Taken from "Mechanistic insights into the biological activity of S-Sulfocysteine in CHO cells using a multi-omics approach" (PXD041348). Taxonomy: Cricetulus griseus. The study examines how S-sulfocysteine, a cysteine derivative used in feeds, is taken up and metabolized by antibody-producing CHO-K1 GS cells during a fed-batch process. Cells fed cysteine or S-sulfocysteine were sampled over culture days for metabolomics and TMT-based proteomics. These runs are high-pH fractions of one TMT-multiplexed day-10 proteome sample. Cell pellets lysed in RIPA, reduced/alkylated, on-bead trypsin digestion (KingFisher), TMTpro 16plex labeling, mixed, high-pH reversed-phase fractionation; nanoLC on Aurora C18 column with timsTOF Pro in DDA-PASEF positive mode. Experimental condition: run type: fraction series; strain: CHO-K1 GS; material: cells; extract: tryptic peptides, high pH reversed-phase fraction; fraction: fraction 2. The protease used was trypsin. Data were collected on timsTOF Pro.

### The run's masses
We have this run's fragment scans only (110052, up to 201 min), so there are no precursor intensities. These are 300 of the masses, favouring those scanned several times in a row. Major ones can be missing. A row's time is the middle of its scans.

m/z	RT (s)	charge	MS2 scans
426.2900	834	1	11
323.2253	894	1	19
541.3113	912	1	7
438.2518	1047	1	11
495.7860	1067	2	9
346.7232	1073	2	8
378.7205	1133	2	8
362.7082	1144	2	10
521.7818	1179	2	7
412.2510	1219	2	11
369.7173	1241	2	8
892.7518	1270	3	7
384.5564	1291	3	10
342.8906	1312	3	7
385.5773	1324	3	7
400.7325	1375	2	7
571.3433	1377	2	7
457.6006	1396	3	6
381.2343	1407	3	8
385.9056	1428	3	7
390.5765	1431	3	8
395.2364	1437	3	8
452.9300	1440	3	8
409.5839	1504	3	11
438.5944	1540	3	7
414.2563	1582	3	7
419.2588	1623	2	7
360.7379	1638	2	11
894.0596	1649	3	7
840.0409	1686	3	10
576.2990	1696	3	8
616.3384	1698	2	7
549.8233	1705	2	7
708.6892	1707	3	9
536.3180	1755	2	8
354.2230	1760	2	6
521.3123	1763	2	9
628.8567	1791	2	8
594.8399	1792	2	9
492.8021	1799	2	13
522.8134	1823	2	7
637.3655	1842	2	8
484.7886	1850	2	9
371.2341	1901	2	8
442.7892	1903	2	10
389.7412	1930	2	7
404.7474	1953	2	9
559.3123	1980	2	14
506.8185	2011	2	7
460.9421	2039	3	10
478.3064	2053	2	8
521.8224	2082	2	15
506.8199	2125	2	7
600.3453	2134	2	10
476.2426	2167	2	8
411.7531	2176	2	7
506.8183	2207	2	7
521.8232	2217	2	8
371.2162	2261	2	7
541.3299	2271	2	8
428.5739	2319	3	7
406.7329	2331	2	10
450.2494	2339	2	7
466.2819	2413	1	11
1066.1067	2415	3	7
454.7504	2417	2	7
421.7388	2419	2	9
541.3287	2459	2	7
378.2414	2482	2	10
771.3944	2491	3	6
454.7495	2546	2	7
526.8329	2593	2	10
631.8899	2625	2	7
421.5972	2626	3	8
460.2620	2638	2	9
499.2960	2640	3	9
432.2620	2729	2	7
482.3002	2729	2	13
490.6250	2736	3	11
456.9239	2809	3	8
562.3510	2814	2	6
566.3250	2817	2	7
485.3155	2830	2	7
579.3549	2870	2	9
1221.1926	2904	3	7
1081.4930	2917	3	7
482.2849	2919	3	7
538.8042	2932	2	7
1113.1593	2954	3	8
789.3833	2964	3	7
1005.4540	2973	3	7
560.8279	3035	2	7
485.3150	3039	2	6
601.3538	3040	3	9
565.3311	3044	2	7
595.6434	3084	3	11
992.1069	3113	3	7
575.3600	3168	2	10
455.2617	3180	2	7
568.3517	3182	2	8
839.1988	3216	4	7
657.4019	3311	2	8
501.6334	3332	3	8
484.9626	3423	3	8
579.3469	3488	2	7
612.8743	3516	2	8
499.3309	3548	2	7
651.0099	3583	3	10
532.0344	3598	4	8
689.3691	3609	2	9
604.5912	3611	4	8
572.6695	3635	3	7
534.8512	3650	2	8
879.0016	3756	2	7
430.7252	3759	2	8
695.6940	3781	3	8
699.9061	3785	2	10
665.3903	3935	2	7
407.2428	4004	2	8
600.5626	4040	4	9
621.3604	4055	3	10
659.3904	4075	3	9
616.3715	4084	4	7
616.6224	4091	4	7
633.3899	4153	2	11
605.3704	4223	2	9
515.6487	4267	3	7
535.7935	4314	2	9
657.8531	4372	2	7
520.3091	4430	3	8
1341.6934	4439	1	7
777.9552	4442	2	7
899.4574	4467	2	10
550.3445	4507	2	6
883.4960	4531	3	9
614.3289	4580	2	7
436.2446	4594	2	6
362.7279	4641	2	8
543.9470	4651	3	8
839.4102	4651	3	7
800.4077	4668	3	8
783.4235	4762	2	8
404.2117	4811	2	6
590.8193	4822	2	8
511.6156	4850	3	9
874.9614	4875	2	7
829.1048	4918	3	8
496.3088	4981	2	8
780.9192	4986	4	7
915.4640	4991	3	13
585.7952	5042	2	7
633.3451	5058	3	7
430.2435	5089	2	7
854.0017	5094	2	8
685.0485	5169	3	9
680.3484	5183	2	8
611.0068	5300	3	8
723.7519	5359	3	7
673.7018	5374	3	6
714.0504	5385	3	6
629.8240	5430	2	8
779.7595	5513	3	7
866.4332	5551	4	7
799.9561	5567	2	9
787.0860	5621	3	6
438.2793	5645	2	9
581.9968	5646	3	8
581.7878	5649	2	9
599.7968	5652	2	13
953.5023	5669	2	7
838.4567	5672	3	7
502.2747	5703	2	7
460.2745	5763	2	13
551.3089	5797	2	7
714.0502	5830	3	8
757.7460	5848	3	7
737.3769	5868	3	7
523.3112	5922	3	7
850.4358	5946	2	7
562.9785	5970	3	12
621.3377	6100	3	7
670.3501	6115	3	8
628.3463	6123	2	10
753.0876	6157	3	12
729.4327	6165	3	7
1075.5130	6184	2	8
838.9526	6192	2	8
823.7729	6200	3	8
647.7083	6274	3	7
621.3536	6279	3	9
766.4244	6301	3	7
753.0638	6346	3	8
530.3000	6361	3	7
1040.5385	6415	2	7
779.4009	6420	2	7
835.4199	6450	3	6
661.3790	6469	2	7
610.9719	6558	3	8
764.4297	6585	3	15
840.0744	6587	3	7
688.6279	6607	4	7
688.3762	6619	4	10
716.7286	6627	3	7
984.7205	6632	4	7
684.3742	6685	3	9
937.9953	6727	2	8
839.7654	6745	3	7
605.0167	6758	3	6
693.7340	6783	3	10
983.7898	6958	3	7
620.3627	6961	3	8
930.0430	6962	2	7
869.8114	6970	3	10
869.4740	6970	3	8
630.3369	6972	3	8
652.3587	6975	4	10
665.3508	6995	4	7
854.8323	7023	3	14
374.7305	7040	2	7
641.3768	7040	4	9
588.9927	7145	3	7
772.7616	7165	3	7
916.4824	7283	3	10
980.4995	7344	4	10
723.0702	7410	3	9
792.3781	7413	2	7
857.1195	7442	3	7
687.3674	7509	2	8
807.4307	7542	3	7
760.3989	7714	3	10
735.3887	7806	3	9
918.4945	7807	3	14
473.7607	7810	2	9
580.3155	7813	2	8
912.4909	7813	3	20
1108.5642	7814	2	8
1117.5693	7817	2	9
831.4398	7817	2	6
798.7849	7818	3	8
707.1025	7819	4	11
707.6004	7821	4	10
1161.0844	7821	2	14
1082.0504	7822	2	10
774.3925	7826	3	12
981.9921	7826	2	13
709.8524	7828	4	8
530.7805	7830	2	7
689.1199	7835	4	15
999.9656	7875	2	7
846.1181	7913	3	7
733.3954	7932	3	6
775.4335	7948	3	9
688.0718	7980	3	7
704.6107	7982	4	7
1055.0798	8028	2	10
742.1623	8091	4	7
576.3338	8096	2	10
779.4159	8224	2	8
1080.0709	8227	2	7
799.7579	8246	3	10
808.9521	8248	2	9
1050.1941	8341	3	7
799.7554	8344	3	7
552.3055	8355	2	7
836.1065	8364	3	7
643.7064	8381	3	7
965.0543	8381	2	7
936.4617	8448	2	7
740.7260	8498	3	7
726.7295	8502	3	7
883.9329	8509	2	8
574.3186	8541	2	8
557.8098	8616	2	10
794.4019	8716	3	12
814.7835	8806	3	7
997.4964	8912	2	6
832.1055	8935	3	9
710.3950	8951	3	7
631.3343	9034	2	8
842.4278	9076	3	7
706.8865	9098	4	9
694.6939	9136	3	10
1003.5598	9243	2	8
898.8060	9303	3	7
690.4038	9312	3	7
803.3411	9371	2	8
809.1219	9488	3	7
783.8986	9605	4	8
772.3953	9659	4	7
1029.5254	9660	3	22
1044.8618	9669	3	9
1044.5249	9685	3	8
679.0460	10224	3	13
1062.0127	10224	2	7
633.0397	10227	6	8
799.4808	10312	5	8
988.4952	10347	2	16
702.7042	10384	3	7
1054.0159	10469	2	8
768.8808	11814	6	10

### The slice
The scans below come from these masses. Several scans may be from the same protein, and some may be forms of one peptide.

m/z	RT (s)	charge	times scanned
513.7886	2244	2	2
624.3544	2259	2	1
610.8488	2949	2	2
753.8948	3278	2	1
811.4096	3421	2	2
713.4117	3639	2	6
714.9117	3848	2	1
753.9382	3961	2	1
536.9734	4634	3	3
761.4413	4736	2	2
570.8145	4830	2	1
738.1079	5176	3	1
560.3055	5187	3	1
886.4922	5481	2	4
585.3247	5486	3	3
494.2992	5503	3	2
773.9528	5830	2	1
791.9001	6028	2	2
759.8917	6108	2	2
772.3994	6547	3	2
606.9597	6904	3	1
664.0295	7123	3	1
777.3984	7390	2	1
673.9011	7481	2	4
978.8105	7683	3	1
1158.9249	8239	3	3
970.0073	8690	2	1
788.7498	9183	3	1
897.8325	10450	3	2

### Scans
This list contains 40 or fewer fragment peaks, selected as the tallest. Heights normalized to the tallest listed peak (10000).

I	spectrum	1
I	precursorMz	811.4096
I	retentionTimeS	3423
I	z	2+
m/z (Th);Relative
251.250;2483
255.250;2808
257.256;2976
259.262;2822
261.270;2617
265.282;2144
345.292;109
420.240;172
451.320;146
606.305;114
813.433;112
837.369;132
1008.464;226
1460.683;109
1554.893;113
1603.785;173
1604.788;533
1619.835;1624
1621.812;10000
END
Top hit: [+304.2071]-DGEC[+57.0215]AGNYK[+304.2071] (0.90)
Source protein: Antileukoproteinase (Slpi, A0A9J7G7R6)
Fragment ions: b1 420.240; y1 451.320; b3 606.305; b5 837.369; prec 1621.812

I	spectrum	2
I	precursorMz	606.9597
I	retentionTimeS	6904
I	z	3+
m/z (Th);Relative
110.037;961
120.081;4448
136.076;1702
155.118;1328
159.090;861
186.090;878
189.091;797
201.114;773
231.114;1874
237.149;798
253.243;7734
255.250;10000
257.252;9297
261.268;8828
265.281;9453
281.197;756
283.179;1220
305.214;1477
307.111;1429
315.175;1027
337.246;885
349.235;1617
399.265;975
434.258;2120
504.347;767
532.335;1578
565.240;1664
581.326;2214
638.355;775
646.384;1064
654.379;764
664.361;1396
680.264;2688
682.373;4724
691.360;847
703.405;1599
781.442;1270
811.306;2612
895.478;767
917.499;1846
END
Top hit: [+304.2071]-EFTVNIMDTC[+57.0215]ER (0.99)
Source protein: DnaJ homolog subfamily A member 3, mitochondrial (Dnaja3, A0A8C2QMJ0)
Fragment ions: imm F 120.081; tag ion 305.214; b1 434.258; y4 565.240; b2 581.326; a3 654.379; b3-18 664.361; y5 680.264; b3 682.373; b4 781.442; y6 811.306; b5 895.478

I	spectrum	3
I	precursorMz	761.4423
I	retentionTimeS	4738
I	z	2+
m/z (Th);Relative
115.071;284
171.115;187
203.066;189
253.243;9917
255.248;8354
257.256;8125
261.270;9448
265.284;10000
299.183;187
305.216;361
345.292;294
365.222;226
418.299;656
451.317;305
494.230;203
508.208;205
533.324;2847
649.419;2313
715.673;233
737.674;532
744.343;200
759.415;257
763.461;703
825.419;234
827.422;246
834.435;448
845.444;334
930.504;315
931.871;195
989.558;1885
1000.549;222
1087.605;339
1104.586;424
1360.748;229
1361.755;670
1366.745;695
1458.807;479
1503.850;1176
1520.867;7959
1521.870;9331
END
Top hit: [+304.2071]-LDPENPTK[+304.2071] (0.75)
Source protein: Large ribosomal subunit protein uL22 (I79_013093, G3HQJ1), if the peptide is right
Fragment ions: tag ion 305.216; b1 418.299; y1 451.317; b2 533.324; y3 649.419; b4 759.415; y4 763.461; y6 989.558; y7 1104.586; prec 1521.870

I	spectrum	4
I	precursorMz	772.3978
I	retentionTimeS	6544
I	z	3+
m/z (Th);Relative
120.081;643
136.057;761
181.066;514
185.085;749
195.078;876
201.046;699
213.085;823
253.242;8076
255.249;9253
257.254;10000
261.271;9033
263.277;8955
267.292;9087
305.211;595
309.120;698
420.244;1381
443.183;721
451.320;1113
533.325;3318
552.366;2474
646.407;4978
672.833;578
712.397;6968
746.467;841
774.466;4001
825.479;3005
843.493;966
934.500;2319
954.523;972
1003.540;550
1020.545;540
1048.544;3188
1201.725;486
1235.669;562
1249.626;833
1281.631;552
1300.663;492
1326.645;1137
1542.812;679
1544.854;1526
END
Top hit: [+304.2071]-DILQC[+57.0215]NPDTEIC[+57.0215]TK[+304.2071] (0.99)
Source protein: Kinase D-interacting substrate of 220 kDa (A0A8C2MBV4)
Fragment ions: b1 420.244; y1 451.320; b2 533.325; y2 552.366; b3 646.407; y3 712.397; a4 746.467; b4 774.466; y4 825.479; b5 934.500; y5 954.523; a6 1020.545; b6 1048.544; y8-18 1249.626

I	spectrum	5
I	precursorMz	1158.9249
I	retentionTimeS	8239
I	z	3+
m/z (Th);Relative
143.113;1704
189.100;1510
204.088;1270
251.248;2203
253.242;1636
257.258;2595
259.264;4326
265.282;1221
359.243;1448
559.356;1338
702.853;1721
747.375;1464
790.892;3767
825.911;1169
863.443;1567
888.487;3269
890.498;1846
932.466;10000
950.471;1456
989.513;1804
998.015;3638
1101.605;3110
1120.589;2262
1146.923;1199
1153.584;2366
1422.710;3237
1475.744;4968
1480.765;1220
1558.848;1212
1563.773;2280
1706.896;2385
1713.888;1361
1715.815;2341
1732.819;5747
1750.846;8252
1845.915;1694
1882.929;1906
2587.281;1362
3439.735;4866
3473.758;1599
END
Top hit: [+304.2071]-QTAEESGITNSASSTLLSEYNVTNNSIALR (0.90)
Source protein: Cell division cycle 5-like protein (Cdc5l, A0A9J7EZX4)
Fragment ions: y3 359.243; y5 559.356; b5 863.443; y8 888.487; b6-18 932.466; b6 950.471; y10 1101.605; b8 1120.589; b11 1422.710; b12-18 1475.744; y13 1480.765; b13-17 1563.773; y15 1706.896; b15-18 1750.846; b22 2587.281

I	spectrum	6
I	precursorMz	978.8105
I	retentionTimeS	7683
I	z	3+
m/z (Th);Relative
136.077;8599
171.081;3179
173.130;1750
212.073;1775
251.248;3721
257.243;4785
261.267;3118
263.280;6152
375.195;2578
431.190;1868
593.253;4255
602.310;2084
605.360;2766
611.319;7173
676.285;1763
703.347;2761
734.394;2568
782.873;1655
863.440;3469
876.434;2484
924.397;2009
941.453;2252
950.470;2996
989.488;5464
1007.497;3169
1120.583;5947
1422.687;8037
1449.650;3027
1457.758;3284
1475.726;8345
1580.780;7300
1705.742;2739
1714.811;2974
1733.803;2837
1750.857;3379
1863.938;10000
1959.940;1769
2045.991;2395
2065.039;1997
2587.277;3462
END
Against scan 5, the neutral mass is about 540.34 Da lighter. Recurring here: scan 5's b5, b6, b8, b11 and b22.
Top hit: [+304.2071]-QTAEESGITNSASSTLLSEYNVTNN (0.90)
Source protein: Cell division cycle 5-like protein (Cdc5l, A0A9J7EZX4)
Fragment ions: imm Y 136.077; b3 605.360; b4 734.394; b5 863.440; b6 950.470; b7-18 989.488; b7 1007.497; b8 1120.583; b11 1422.687; b12-18 1475.726; b13 1580.780; b15-18 1750.857; b16-18 1863.938; b18-17 2065.039; b22 2587.277

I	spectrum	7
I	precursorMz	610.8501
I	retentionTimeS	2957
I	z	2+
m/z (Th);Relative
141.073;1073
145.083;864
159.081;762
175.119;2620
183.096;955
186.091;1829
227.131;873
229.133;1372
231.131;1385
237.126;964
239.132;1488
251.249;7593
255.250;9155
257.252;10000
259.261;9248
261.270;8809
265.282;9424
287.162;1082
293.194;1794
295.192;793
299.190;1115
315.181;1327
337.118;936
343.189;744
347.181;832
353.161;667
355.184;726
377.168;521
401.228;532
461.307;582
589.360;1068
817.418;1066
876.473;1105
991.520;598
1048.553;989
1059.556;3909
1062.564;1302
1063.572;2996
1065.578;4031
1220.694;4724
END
Top hit: [+304.2071]-VGQASEVAR (0.90)
Source protein: Cell division cycle 5-like protein (Cdc5l, A0A9J7EZX4)
Fragment ions: y1 175.119; y2-17 229.133; b2 461.307; b3 589.360; y8 817.418; b6 876.473; prec 1220.694

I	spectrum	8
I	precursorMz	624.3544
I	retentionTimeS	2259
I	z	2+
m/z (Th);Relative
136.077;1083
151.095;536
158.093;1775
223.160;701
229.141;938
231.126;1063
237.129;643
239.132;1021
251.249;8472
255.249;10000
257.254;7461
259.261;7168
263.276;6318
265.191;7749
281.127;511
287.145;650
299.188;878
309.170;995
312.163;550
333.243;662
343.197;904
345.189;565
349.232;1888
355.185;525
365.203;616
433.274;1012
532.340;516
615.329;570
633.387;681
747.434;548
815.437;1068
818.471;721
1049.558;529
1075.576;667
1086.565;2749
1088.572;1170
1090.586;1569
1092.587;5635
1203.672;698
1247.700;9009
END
Top hit: [+304.2071]-QVTNATPGR (0.90)
Source protein: Cell division cycle 5-like protein (Cdc5l, A0A9J7EZX4)
Fragment ions: y1-17 158.093; y3-17 312.163; b1 433.274; b2 532.340; y6 615.329; b3 633.387; b4 747.434; y8 815.437; b5 818.471; prec 1247.700

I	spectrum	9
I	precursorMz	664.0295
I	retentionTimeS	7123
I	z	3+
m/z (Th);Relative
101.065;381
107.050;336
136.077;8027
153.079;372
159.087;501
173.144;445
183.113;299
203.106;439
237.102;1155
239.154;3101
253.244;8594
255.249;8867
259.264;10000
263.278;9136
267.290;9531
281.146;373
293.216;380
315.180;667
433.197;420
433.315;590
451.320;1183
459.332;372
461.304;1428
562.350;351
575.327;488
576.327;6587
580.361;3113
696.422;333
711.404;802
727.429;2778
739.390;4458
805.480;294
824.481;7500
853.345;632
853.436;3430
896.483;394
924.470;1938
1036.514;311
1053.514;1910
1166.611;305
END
Top hit: [+304.2071]-GVDYNAEIPFEK[+304.2071] (0.99)
Source protein: Cell division cycle 5-like protein (Cdc5l, A0A9J7EZX4)
Fragment ions: imm Y 136.077; y1 451.320; b2 461.304; y2-18 562.350; b3 576.327; y2 580.361; y3 727.429; b4 739.390; y4 824.481; b5 853.436; a6 896.483; b6 924.470; b7 1053.514; b8 1166.611

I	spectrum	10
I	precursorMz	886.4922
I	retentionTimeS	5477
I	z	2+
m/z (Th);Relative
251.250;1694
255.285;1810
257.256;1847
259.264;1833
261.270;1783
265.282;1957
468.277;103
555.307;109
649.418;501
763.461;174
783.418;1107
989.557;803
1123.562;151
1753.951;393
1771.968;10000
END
Top hit: [+304.2071]-YSLDPENPTK[+304.2071] (0.90)
Source protein: Large ribosomal subunit protein uL22 (I79_013093, G3HQJ1)
Fragment ions: b1 468.277; b2 555.307; y3 649.418; y4 763.461; b4 783.418; y6 989.557; b7 1123.562; prec 1771.968

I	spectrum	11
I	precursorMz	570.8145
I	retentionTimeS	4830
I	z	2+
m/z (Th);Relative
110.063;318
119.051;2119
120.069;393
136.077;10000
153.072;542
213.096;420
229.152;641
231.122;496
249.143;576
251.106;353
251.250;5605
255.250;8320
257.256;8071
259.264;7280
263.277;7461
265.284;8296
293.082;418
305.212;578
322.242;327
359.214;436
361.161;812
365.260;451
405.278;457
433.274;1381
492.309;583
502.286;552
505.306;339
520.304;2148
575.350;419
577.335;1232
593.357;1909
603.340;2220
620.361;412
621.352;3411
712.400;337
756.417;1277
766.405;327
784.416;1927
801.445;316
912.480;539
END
Top hit: [+304.2071]-QSTYQPL (0.95)
Source protein: Macrosialin (Cd68, A0A9J7GCJ5)
Fragment ions: imm Y 136.077; y2 229.152; tag ion 305.212; a1 405.278; b1 433.274; a2 492.309; b2 520.304; a3 593.357; b3-18 603.340; b3 621.352; a4 756.417; b4-18 766.405; b4 784.416; b5 912.480

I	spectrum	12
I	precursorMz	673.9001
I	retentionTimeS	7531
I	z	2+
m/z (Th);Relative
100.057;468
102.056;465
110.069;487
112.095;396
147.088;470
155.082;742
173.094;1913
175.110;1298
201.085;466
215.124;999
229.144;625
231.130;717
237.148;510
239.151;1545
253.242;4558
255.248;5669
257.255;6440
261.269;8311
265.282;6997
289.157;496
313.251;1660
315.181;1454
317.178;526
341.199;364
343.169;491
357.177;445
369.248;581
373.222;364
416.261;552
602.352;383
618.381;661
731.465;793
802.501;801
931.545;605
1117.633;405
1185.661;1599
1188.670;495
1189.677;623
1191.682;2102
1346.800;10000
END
Top hit: [+304.2071]-ALEIAEALGR (0.90)
Source protein: UDP-glucuronosyltransferase (LOC100755423, G3IET7)
Fragment ions: imm E 102.056; y4 416.261; b3 618.381; b4 731.465; b5 802.501; b6 931.545; prec 1346.800

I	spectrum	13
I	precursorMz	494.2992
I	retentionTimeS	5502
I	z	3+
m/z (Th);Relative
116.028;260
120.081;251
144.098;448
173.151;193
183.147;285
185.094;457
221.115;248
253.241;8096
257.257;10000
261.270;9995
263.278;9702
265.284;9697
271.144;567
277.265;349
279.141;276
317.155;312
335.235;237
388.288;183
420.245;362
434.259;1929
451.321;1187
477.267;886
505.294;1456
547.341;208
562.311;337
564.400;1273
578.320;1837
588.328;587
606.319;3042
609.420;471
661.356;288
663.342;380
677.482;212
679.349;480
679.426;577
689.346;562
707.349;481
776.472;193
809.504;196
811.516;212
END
Top hit: [+304.2071]-DGETPLLK[+304.2071] (0.85); else [+304.2071]-EATVPDLK[+304.2071] (0.10)
The fragments do not clearly separate these candidates.
Source protein: Kinase D-interacting substrate of 220 kDa (A0A8C2MBV4)
Fragment ions (top candidate): b1 420.245; y1 451.321; b2 477.267; y2 564.400; a3 578.320; y3 677.482; b4-18 689.346; b4 707.349

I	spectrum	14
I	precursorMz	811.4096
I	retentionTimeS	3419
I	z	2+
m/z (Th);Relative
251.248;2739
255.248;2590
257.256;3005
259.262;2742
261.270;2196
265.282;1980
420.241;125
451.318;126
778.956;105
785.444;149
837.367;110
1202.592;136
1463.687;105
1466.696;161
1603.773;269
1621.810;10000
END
Same precursor as scan 1 and at about the same time. The peaks in common include that scan's b1, b5 and y1.
Top hit: [+304.2071]-DGEC[+57.0215]AGNYK[+304.2071] (0.90)
Source protein: Antileukoproteinase (Slpi, A0A9J7G7R6)
Fragment ions: b1 420.241; y1 451.318; y4 785.444; b5 837.367; y8 1202.592; prec 1621.810

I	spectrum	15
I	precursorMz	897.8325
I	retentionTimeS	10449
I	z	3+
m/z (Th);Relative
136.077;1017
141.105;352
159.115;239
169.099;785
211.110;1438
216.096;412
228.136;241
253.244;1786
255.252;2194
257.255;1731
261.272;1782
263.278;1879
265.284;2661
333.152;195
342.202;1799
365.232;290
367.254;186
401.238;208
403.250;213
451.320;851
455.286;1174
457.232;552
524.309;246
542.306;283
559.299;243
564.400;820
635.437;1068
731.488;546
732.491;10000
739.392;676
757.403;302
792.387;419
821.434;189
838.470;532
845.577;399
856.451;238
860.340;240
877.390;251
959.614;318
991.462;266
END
Top hit: [+42.0106]-SVLISQSVINYVEEENIPALK[+304.2071] (0.90)
Source protein: Kinase D-interacting substrate of 220 kDa (A0A8C2MBV4)
Fragment ions: imm Y 136.077; b2-18 211.110; internal-SQ 216.096; b3 342.202; y1 451.320; b4 455.286; b5-18 524.309; y2 564.400; y3 635.437; y4 732.491; b7-18 739.392; b7 757.403; b8-18 838.470; y5 845.577; y6 959.614

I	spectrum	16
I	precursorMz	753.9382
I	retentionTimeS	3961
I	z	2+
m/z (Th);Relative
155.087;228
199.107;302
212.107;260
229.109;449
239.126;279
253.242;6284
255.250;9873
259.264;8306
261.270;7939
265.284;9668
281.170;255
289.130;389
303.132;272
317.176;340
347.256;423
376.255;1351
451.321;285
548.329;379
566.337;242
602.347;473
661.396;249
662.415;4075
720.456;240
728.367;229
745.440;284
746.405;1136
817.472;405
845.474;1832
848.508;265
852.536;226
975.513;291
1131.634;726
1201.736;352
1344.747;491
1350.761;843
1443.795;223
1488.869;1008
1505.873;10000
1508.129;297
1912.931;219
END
Top hit: [+304.2071]-APEGSVPNK[+304.2071] (0.99)
Source protein: Ras GTPase-activating protein-binding protein 2 (H671_1g3433, A0A061IHV8)
Fragment ions: b1 376.255; y1 451.321; y2-17 548.329; b3 602.347; y3 662.415; prec-17^2 745.440; b5 746.405; a6 817.472; b6 845.474; y5 848.508; y8 1131.634

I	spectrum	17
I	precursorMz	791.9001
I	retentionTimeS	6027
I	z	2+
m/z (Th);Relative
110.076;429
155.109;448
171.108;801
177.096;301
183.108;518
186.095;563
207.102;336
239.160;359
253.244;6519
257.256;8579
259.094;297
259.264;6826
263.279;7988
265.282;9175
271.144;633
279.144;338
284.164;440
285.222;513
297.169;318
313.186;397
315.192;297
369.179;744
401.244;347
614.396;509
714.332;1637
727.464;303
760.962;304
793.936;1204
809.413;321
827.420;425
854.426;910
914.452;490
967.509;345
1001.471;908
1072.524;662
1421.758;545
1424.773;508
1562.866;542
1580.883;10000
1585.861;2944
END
Top hit: [+42.0106]-AAVQVASSLPC[+57.0215]GQPR (0.90)
Source protein: HEAT repeat-containing protein 6 (Heatr6, A0A8C2L8E4)
Fragment ions: b3 284.164; y6 714.332; y7 827.420; y8 914.452; y9 1001.471; y10 1072.524

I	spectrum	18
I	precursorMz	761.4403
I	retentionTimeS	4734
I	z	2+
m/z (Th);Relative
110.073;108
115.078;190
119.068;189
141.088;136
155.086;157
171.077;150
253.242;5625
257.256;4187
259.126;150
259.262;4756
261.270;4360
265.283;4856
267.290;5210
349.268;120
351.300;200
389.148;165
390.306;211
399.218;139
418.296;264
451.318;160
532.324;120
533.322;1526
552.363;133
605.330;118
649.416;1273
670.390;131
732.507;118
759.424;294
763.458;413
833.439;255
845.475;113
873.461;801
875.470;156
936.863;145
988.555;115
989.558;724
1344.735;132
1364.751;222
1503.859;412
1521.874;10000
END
Relative to scan 10, this peptide measures about 250.10 Da lighter. Shared peaks include scan 10's y3, y4 and y6. Shifted by that mass: scan 10's b4 to 533.322 (b2 here), b7 to 873.461 (b5 here).
Top hit: [+304.2071]-LDPENPTK[+304.2071] (0.90)
Source protein: Large ribosomal subunit protein uL22 (I79_013093, G3HQJ1)
Fragment ions: a1 390.306; b1 418.296; y1 451.318; b2 533.322; y2 552.363; y3 649.416; b4 759.424; y4 763.458; b5 873.461; y5-17 875.470; y6 989.558; prec 1521.874

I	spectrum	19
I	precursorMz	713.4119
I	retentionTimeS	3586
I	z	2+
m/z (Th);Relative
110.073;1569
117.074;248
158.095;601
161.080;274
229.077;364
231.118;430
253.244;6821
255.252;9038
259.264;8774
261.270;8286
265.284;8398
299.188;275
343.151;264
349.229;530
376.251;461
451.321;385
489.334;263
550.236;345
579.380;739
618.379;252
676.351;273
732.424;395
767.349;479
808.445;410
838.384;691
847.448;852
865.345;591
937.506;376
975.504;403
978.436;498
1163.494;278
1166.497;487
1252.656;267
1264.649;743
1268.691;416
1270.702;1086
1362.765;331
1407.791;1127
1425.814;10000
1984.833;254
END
Top hit: [+304.2071]-ALENDQK[+304.2071] (0.90)
Source protein: Exosome complex component RRP45 (Exosc9, A0A061IRB6)
Fragment ions: b1 376.251; y1 451.321; b2 489.334; y2 579.380; b3 618.379; b4 732.424; y4 808.445; b5 847.448; y5 937.506; b6 975.504; prec 1425.814
Probable second peptide in the scan: [+304.2071]-AC[+57.0215]AC[+57.0215]AHGMLAEDGASC[+57.0215]R/3 at m/z 714.31, with b4 767.349; b5 838.384; y8 865.345; y9 978.436; y11 1166.497

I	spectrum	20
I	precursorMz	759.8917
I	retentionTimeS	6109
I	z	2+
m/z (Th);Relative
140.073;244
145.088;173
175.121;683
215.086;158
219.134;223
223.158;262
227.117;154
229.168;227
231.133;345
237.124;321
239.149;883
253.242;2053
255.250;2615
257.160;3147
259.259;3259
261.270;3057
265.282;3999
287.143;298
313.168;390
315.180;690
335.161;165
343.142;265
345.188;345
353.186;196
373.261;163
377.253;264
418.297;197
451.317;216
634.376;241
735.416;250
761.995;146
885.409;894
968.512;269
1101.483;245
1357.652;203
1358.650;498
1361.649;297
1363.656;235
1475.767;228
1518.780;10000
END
Top hit: [+304.2071]-LTDTMTFTER (0.90)
Source protein: UDP-glucuronosyltransferase (LOC100755423, G3IET7)
Fragment ions: y1 175.121; b1 418.297; b3 634.376; b4 735.416; y7 885.409; y9 1101.483; prec 1518.780

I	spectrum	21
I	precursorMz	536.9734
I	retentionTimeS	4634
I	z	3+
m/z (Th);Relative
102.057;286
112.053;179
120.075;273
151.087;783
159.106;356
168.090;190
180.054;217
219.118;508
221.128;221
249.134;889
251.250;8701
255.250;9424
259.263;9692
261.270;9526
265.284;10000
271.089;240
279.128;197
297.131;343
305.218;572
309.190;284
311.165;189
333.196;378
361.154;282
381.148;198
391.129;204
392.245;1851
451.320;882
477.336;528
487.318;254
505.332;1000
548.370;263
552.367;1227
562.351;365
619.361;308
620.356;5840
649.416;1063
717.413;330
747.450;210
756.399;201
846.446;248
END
Compared with scan 18, this peptide measures about 87.03 Da heavier. The peaks in common include that scan's y1, y2 and y3. Moved by the same mass: scan 18's b1 to 505.332 (b2 here), b2 to 620.356 (b3 here), b4 to 846.446 (b5 here).
Top hit: [+304.2071]-SLDPENPTK[+304.2071] (0.99)
Source protein: Large ribosomal subunit protein uL22 (I79_013093, G3HQJ1)
Fragment ions: b1 392.245; y1 451.320; a2 477.336; b2-18 487.318; b2 505.332; y2 552.367; b3 620.356; y3 649.416; b4 717.413; b5 846.446

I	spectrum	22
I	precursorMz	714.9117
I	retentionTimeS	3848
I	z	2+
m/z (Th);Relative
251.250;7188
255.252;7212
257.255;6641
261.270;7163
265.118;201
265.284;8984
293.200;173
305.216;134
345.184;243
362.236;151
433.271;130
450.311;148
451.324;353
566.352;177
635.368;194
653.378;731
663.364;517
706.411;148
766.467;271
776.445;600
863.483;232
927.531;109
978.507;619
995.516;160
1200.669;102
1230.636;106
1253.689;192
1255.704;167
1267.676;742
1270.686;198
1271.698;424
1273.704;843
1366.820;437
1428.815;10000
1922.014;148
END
Top hit: [+304.2071]-GATEISDK[+304.2071] (0.90)
Source protein: Large ribosomal subunit protein uL22 (I79_013093, G3HQJ1)
Fragment ions: tag ion 305.216; b1 362.236; b2 433.271; y1 451.324; y2 566.352; y3-18 635.368; y3 653.378; b4 663.364; prec-17^2 706.411; y4 766.467; b5 776.445; b6 863.483; b7 978.507; prec 1428.815

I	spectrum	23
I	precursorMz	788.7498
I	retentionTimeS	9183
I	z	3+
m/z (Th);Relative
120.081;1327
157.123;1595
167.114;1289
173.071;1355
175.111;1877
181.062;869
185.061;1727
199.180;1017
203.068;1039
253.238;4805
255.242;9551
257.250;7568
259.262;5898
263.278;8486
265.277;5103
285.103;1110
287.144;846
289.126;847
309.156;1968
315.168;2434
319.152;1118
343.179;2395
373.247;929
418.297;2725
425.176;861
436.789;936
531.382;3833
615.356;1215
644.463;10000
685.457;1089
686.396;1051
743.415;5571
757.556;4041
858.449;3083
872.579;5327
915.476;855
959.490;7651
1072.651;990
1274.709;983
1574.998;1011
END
Top hit: [+304.2071]-IIILDEADSMTDGAQQALR (0.99)
Source protein: Replication factor C subunit 2 (Rfc2, A0A9J7JIC1)
Fragment ions: b1 418.297; b2 531.382; y5 615.356; b3 644.463; y6 686.396; y7 743.415; b4 757.556; y8 858.449; b5 872.579; y9 959.490; b7 1072.651; b9 1274.709

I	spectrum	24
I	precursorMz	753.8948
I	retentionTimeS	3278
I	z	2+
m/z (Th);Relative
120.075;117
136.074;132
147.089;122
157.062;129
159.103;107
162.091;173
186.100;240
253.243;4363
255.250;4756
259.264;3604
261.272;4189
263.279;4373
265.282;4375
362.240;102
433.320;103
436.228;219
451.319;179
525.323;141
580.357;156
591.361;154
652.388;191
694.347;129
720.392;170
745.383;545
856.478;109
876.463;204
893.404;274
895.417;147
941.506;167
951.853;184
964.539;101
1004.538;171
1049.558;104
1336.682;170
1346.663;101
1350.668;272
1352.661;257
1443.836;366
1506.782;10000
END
Top hit: [+304.2071]-GEC[+57.0215]AGNYK[+304.2071] (0.60)
Source protein: Antileukoproteinase (Slpi, A0A9J7G7R6), if the peptide is right
Fragment ions: imm Y 136.074; b1 362.240; y1 451.319; prec-17^2 745.383; y5 856.478; b6 893.404; prec 1506.782

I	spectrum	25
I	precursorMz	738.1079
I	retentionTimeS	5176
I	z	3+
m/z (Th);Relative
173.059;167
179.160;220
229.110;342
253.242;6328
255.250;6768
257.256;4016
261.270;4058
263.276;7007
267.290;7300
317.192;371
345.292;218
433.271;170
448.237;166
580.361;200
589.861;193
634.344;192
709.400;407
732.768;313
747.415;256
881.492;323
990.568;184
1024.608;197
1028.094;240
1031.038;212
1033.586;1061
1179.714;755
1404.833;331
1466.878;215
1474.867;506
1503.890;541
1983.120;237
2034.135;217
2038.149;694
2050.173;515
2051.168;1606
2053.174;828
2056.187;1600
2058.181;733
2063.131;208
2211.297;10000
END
Top hit: [+304.2071]-AEELK[+304.2071]PQVEEK[+304.2071] (0.90)
Source protein: Ras GTPase-activating protein-binding protein 2 (H671_1g3433, A0A061IHV8)
Fragment ions: y2 580.361; y3 709.400; b4 747.415; b10^2 881.492; y6 1033.586; b5 1179.714; b7 1404.833; b8 1503.890

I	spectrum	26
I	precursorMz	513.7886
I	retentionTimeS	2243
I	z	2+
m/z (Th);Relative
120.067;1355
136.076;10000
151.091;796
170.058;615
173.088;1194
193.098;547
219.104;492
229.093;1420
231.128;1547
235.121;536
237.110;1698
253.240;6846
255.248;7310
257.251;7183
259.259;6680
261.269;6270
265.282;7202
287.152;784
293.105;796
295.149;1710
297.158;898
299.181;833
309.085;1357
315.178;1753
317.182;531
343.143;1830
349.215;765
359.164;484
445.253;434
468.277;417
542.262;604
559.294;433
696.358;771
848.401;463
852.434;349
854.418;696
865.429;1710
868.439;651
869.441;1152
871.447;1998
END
Top hit: [+304.2071]-YNGGVGR (0.98)
Source protein: Large ribosomal subunit protein uL22 (I79_013093, G3HQJ1)
Fragment ions: imm Y 136.076; y5 445.253; b1 468.277; y6-17 542.262; y6 559.294; b4 696.358

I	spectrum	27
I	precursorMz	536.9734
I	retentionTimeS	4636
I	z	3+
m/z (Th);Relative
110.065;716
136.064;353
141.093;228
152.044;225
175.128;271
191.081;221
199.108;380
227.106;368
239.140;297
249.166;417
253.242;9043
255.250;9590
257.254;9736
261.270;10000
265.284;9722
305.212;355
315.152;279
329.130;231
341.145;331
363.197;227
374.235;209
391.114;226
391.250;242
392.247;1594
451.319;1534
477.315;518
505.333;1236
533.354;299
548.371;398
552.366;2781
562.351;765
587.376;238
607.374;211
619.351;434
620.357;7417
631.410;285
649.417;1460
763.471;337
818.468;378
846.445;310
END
Same precursor as scan 21 and at about the same time. The peaks in common include that scan's b1, b2, b3, b5, y1, y2 and y3.
Top hit: [+304.2071]-SLDPENPTK[+304.2071] (0.99)
Source protein: Large ribosomal subunit protein uL22 (I79_013093, G3HQJ1)
Fragment ions: tag ion 305.212; internal-PEN 341.145; b1 392.247; y1 451.319; b2 505.333; y2 552.366; b3 620.357; y3-18 631.410; y3 649.417; y4 763.471; b5 846.445

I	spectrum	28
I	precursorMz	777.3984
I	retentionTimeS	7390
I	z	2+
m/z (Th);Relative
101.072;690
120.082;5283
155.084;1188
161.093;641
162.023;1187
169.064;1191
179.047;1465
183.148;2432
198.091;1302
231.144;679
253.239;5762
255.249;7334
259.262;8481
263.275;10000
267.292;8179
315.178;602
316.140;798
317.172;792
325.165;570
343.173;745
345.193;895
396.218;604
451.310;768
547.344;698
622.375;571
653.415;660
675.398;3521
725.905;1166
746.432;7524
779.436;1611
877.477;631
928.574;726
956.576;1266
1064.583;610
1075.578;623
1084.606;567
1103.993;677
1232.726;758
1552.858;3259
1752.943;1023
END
Top hit: [+304.2071]-ELQAPLGQSFC[+57.0215] (0.99)
Source protein: Macrosialin (Cd68, A0A9J7GCJ5)
Fragment ions: imm Q 101.072; imm F 120.082; y1 179.047; b2 547.344; b3 675.398; b4 746.432; a6 928.574; b6 956.576

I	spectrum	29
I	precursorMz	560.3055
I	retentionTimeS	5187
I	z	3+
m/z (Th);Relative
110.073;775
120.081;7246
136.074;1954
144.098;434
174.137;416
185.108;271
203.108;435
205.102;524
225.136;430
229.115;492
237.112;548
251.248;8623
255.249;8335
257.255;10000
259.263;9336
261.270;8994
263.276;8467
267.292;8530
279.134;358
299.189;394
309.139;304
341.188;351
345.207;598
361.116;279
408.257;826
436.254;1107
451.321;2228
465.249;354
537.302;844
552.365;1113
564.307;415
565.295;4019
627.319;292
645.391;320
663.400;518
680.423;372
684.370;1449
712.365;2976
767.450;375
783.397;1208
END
Top hit: [+304.2071]-MEFAESQTK[+304.2071] (0.99)
Source protein: Pre-mRNA-splicing factor CWC22 homolog (Cwc22, A0A8C2MGD7)
Fragment ions: imm F 120.081; a1 408.257; b1 436.254; y1 451.321; a2 537.302; y2 552.365; b2 565.295; y3-17 663.400; y3 680.423; a3 684.370; b3 712.365; y4 767.450; b4 783.397

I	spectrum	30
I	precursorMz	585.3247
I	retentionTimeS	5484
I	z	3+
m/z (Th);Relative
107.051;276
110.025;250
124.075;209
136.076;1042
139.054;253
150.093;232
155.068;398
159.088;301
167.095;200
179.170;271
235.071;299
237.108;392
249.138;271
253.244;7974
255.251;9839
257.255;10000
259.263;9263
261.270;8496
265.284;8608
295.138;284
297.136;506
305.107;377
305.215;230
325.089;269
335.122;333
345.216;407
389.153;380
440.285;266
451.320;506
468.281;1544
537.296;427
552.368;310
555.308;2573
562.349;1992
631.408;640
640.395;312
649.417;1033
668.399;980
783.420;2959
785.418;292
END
Top hit: unknown

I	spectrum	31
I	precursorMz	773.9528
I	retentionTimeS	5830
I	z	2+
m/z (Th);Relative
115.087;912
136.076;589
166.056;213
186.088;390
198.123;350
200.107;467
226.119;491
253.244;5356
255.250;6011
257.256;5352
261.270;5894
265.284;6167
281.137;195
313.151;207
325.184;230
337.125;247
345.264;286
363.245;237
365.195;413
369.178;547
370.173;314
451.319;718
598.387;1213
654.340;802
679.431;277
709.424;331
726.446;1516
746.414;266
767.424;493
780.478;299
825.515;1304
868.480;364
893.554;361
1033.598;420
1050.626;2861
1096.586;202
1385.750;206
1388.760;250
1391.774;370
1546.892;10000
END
Top hit: [+304.2071]-YADLTVEK[+304.2071] (0.90)
Source protein: Cell division cycle 5-like protein (Cdc5l, A0A9J7EZX4)
Fragment ions: imm Y 136.076; y1 451.319; b3 654.340; y3 679.431; b4 767.424; y4 780.478; b5 868.480; y5 893.554; b7 1096.586; prec 1546.892

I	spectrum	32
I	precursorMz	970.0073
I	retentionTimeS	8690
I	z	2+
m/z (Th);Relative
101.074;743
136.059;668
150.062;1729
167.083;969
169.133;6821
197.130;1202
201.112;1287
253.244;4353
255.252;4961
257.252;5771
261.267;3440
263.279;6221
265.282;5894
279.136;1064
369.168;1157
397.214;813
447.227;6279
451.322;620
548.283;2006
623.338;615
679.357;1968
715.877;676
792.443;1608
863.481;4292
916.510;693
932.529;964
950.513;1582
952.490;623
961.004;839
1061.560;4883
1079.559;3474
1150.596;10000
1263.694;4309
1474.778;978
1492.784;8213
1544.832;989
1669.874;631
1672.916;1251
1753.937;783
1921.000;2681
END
Top hit: [+304.2071]-SATDIASEALQTPVTM (0.99)
Source protein: UDP-glucuronosyltransferase (LOC100755423, G3IET7)
Fragment ions: internal-PV-28 169.133; internal-PV 197.130; y4 447.227; y5 548.283; b4 679.357; b5 792.443; b6 863.481; b7 950.513; prec-18^2 961.004; b8-18 1061.560; b8 1079.559; b9 1150.596; b10 1263.694; b12-18 1474.778; b12 1492.784

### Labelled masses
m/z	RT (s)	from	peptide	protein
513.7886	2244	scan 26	[+304.2071]-YNGGVGR	Large ribosomal subunit protein uL22 (G3HQJ1)
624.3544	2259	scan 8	[+304.2071]-QVTNATPGR	Cdc5l
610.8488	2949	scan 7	[+304.2071]-VGQASEVAR	Cdc5l
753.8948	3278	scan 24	[+304.2071]-GEC[+57.0215]AGNYK[+304.2071] (uncertain)	Slpi, if the peptide is right
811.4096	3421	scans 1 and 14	[+304.2071]-DGEC[+57.0215]AGNYK[+304.2071]	Slpi
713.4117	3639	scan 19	[+304.2071]-ALENDQK[+304.2071]	Exosc9
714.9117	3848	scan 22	[+304.2071]-GATEISDK[+304.2071]	Large ribosomal subunit protein uL22 (G3HQJ1)
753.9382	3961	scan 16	[+304.2071]-APEGSVPNK[+304.2071]	Ras GTPase-activating protein-binding protein 2 (A0A061IHV8)
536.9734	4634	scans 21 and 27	[+304.2071]-SLDPENPTK[+304.2071]	Large ribosomal subunit protein uL22 (G3HQJ1)
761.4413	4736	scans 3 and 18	[+304.2071]-LDPENPTK[+304.2071]	Large ribosomal subunit protein uL22 (G3HQJ1)
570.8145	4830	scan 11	[+304.2071]-QSTYQPL	Cd68
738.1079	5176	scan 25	[+304.2071]-AEELK[+304.2071]PQVEEK[+304.2071]	Ras GTPase-activating protein-binding protein 2 (A0A061IHV8)
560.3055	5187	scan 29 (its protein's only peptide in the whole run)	[+304.2071]-MEFAESQTK[+304.2071]	Cwc22 (rests on one peptide)
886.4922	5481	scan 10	[+304.2071]-YSLDPENPTK[+304.2071]	Large ribosomal subunit protein uL22 (G3HQJ1)
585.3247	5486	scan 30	unlabelled	-
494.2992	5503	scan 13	[+304.2071]-DGETPLLK[+304.2071]	Kinase D-interacting substrate of 220 kDa (A0A8C2MBV4)
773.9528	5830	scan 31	[+304.2071]-YADLTVEK[+304.2071]	Cdc5l
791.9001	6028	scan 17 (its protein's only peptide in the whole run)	[+42.0106]-AAVQVASSLPC[+57.0215]GQPR	Heatr6 (rests on one peptide)
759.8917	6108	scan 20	[+304.2071]-LTDTMTFTER	UDP-glucuronosyltransferase (G3IET7)
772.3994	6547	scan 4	[+304.2071]-DILQC[+57.0215]NPDTEIC[+57.0215]TK[+304.2071]	Kinase D-interacting substrate of 220 kDa (A0A8C2MBV4)
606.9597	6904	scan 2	[+304.2071]-EFTVNIMDTC[+57.0215]ER	Dnaja3
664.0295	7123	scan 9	[+304.2071]-GVDYNAEIPFEK[+304.2071]	Cdc5l
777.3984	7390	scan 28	[+304.2071]-ELQAPLGQSFC[+57.0215]	Cd68
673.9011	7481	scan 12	[+304.2071]-ALEIAEALGR	UDP-glucuronosyltransferase (G3IET7)
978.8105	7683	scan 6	[+304.2071]-QTAEESGITNSASSTLLSEYNVTNN	Cdc5l
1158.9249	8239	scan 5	[+304.2071]-QTAEESGITNSASSTLLSEYNVTNNSIALR	Cdc5l
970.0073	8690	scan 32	[+304.2071]-SATDIASEALQTPVTM	UDP-glucuronosyltransferase (G3IET7)
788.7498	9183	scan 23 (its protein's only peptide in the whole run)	[+304.2071]-IIILDEADSMTDGAQQALR	Rfc2 (rests on one peptide)
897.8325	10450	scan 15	[+42.0106]-SVLISQSVINYVEEENIPALK[+304.2071]	Kinase D-interacting substrate of 220 kDa (A0A8C2MBV4)

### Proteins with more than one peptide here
- Scans 4, 13 and 15: 3 peptides of Kinase D-interacting substrate of 220 kDa (A0A8C2MBV4). These scans cover residues 2-22 and 320-341 of its 1776 residues.
- Scans 5, 6, 7, 8, 9 and 31: 6 peptides of Cell division cycle 5-like protein (Cdc5l, A0A9J7EZX4). These scans cover residues 207-218, 313-351, 433-441 and 788-795 of its 802 residues.
- Scans 10, 18, 21, 22, 26 and 27: 5 peptides of Large ribosomal subunit protein uL22 (I79_013093, G3HQJ1). These scans cover residues 4-13, 63-69 and 224-231 of its 234 residues. Scan 3 may belong here too.
- Scans 11 and 28: 2 peptides of Macrosialin (Cd68, A0A9J7GCJ5). These scans cover residues 242-252 and 324-330 of its 330 residues.
- Scans 12, 20 and 32: 3 peptides of UDP-glucuronosyltransferase (LOC100755423, G3IET7). These scans cover residues 202-211, 231-246 and 321-330 of its 535 residues.
- Scans 16 and 25: 2 peptides of Ras GTPase-activating protein-binding protein 2 (H671_1g3433, A0A061IHV8). These scans cover residues 270-278 and 361-371 of its 637 residues.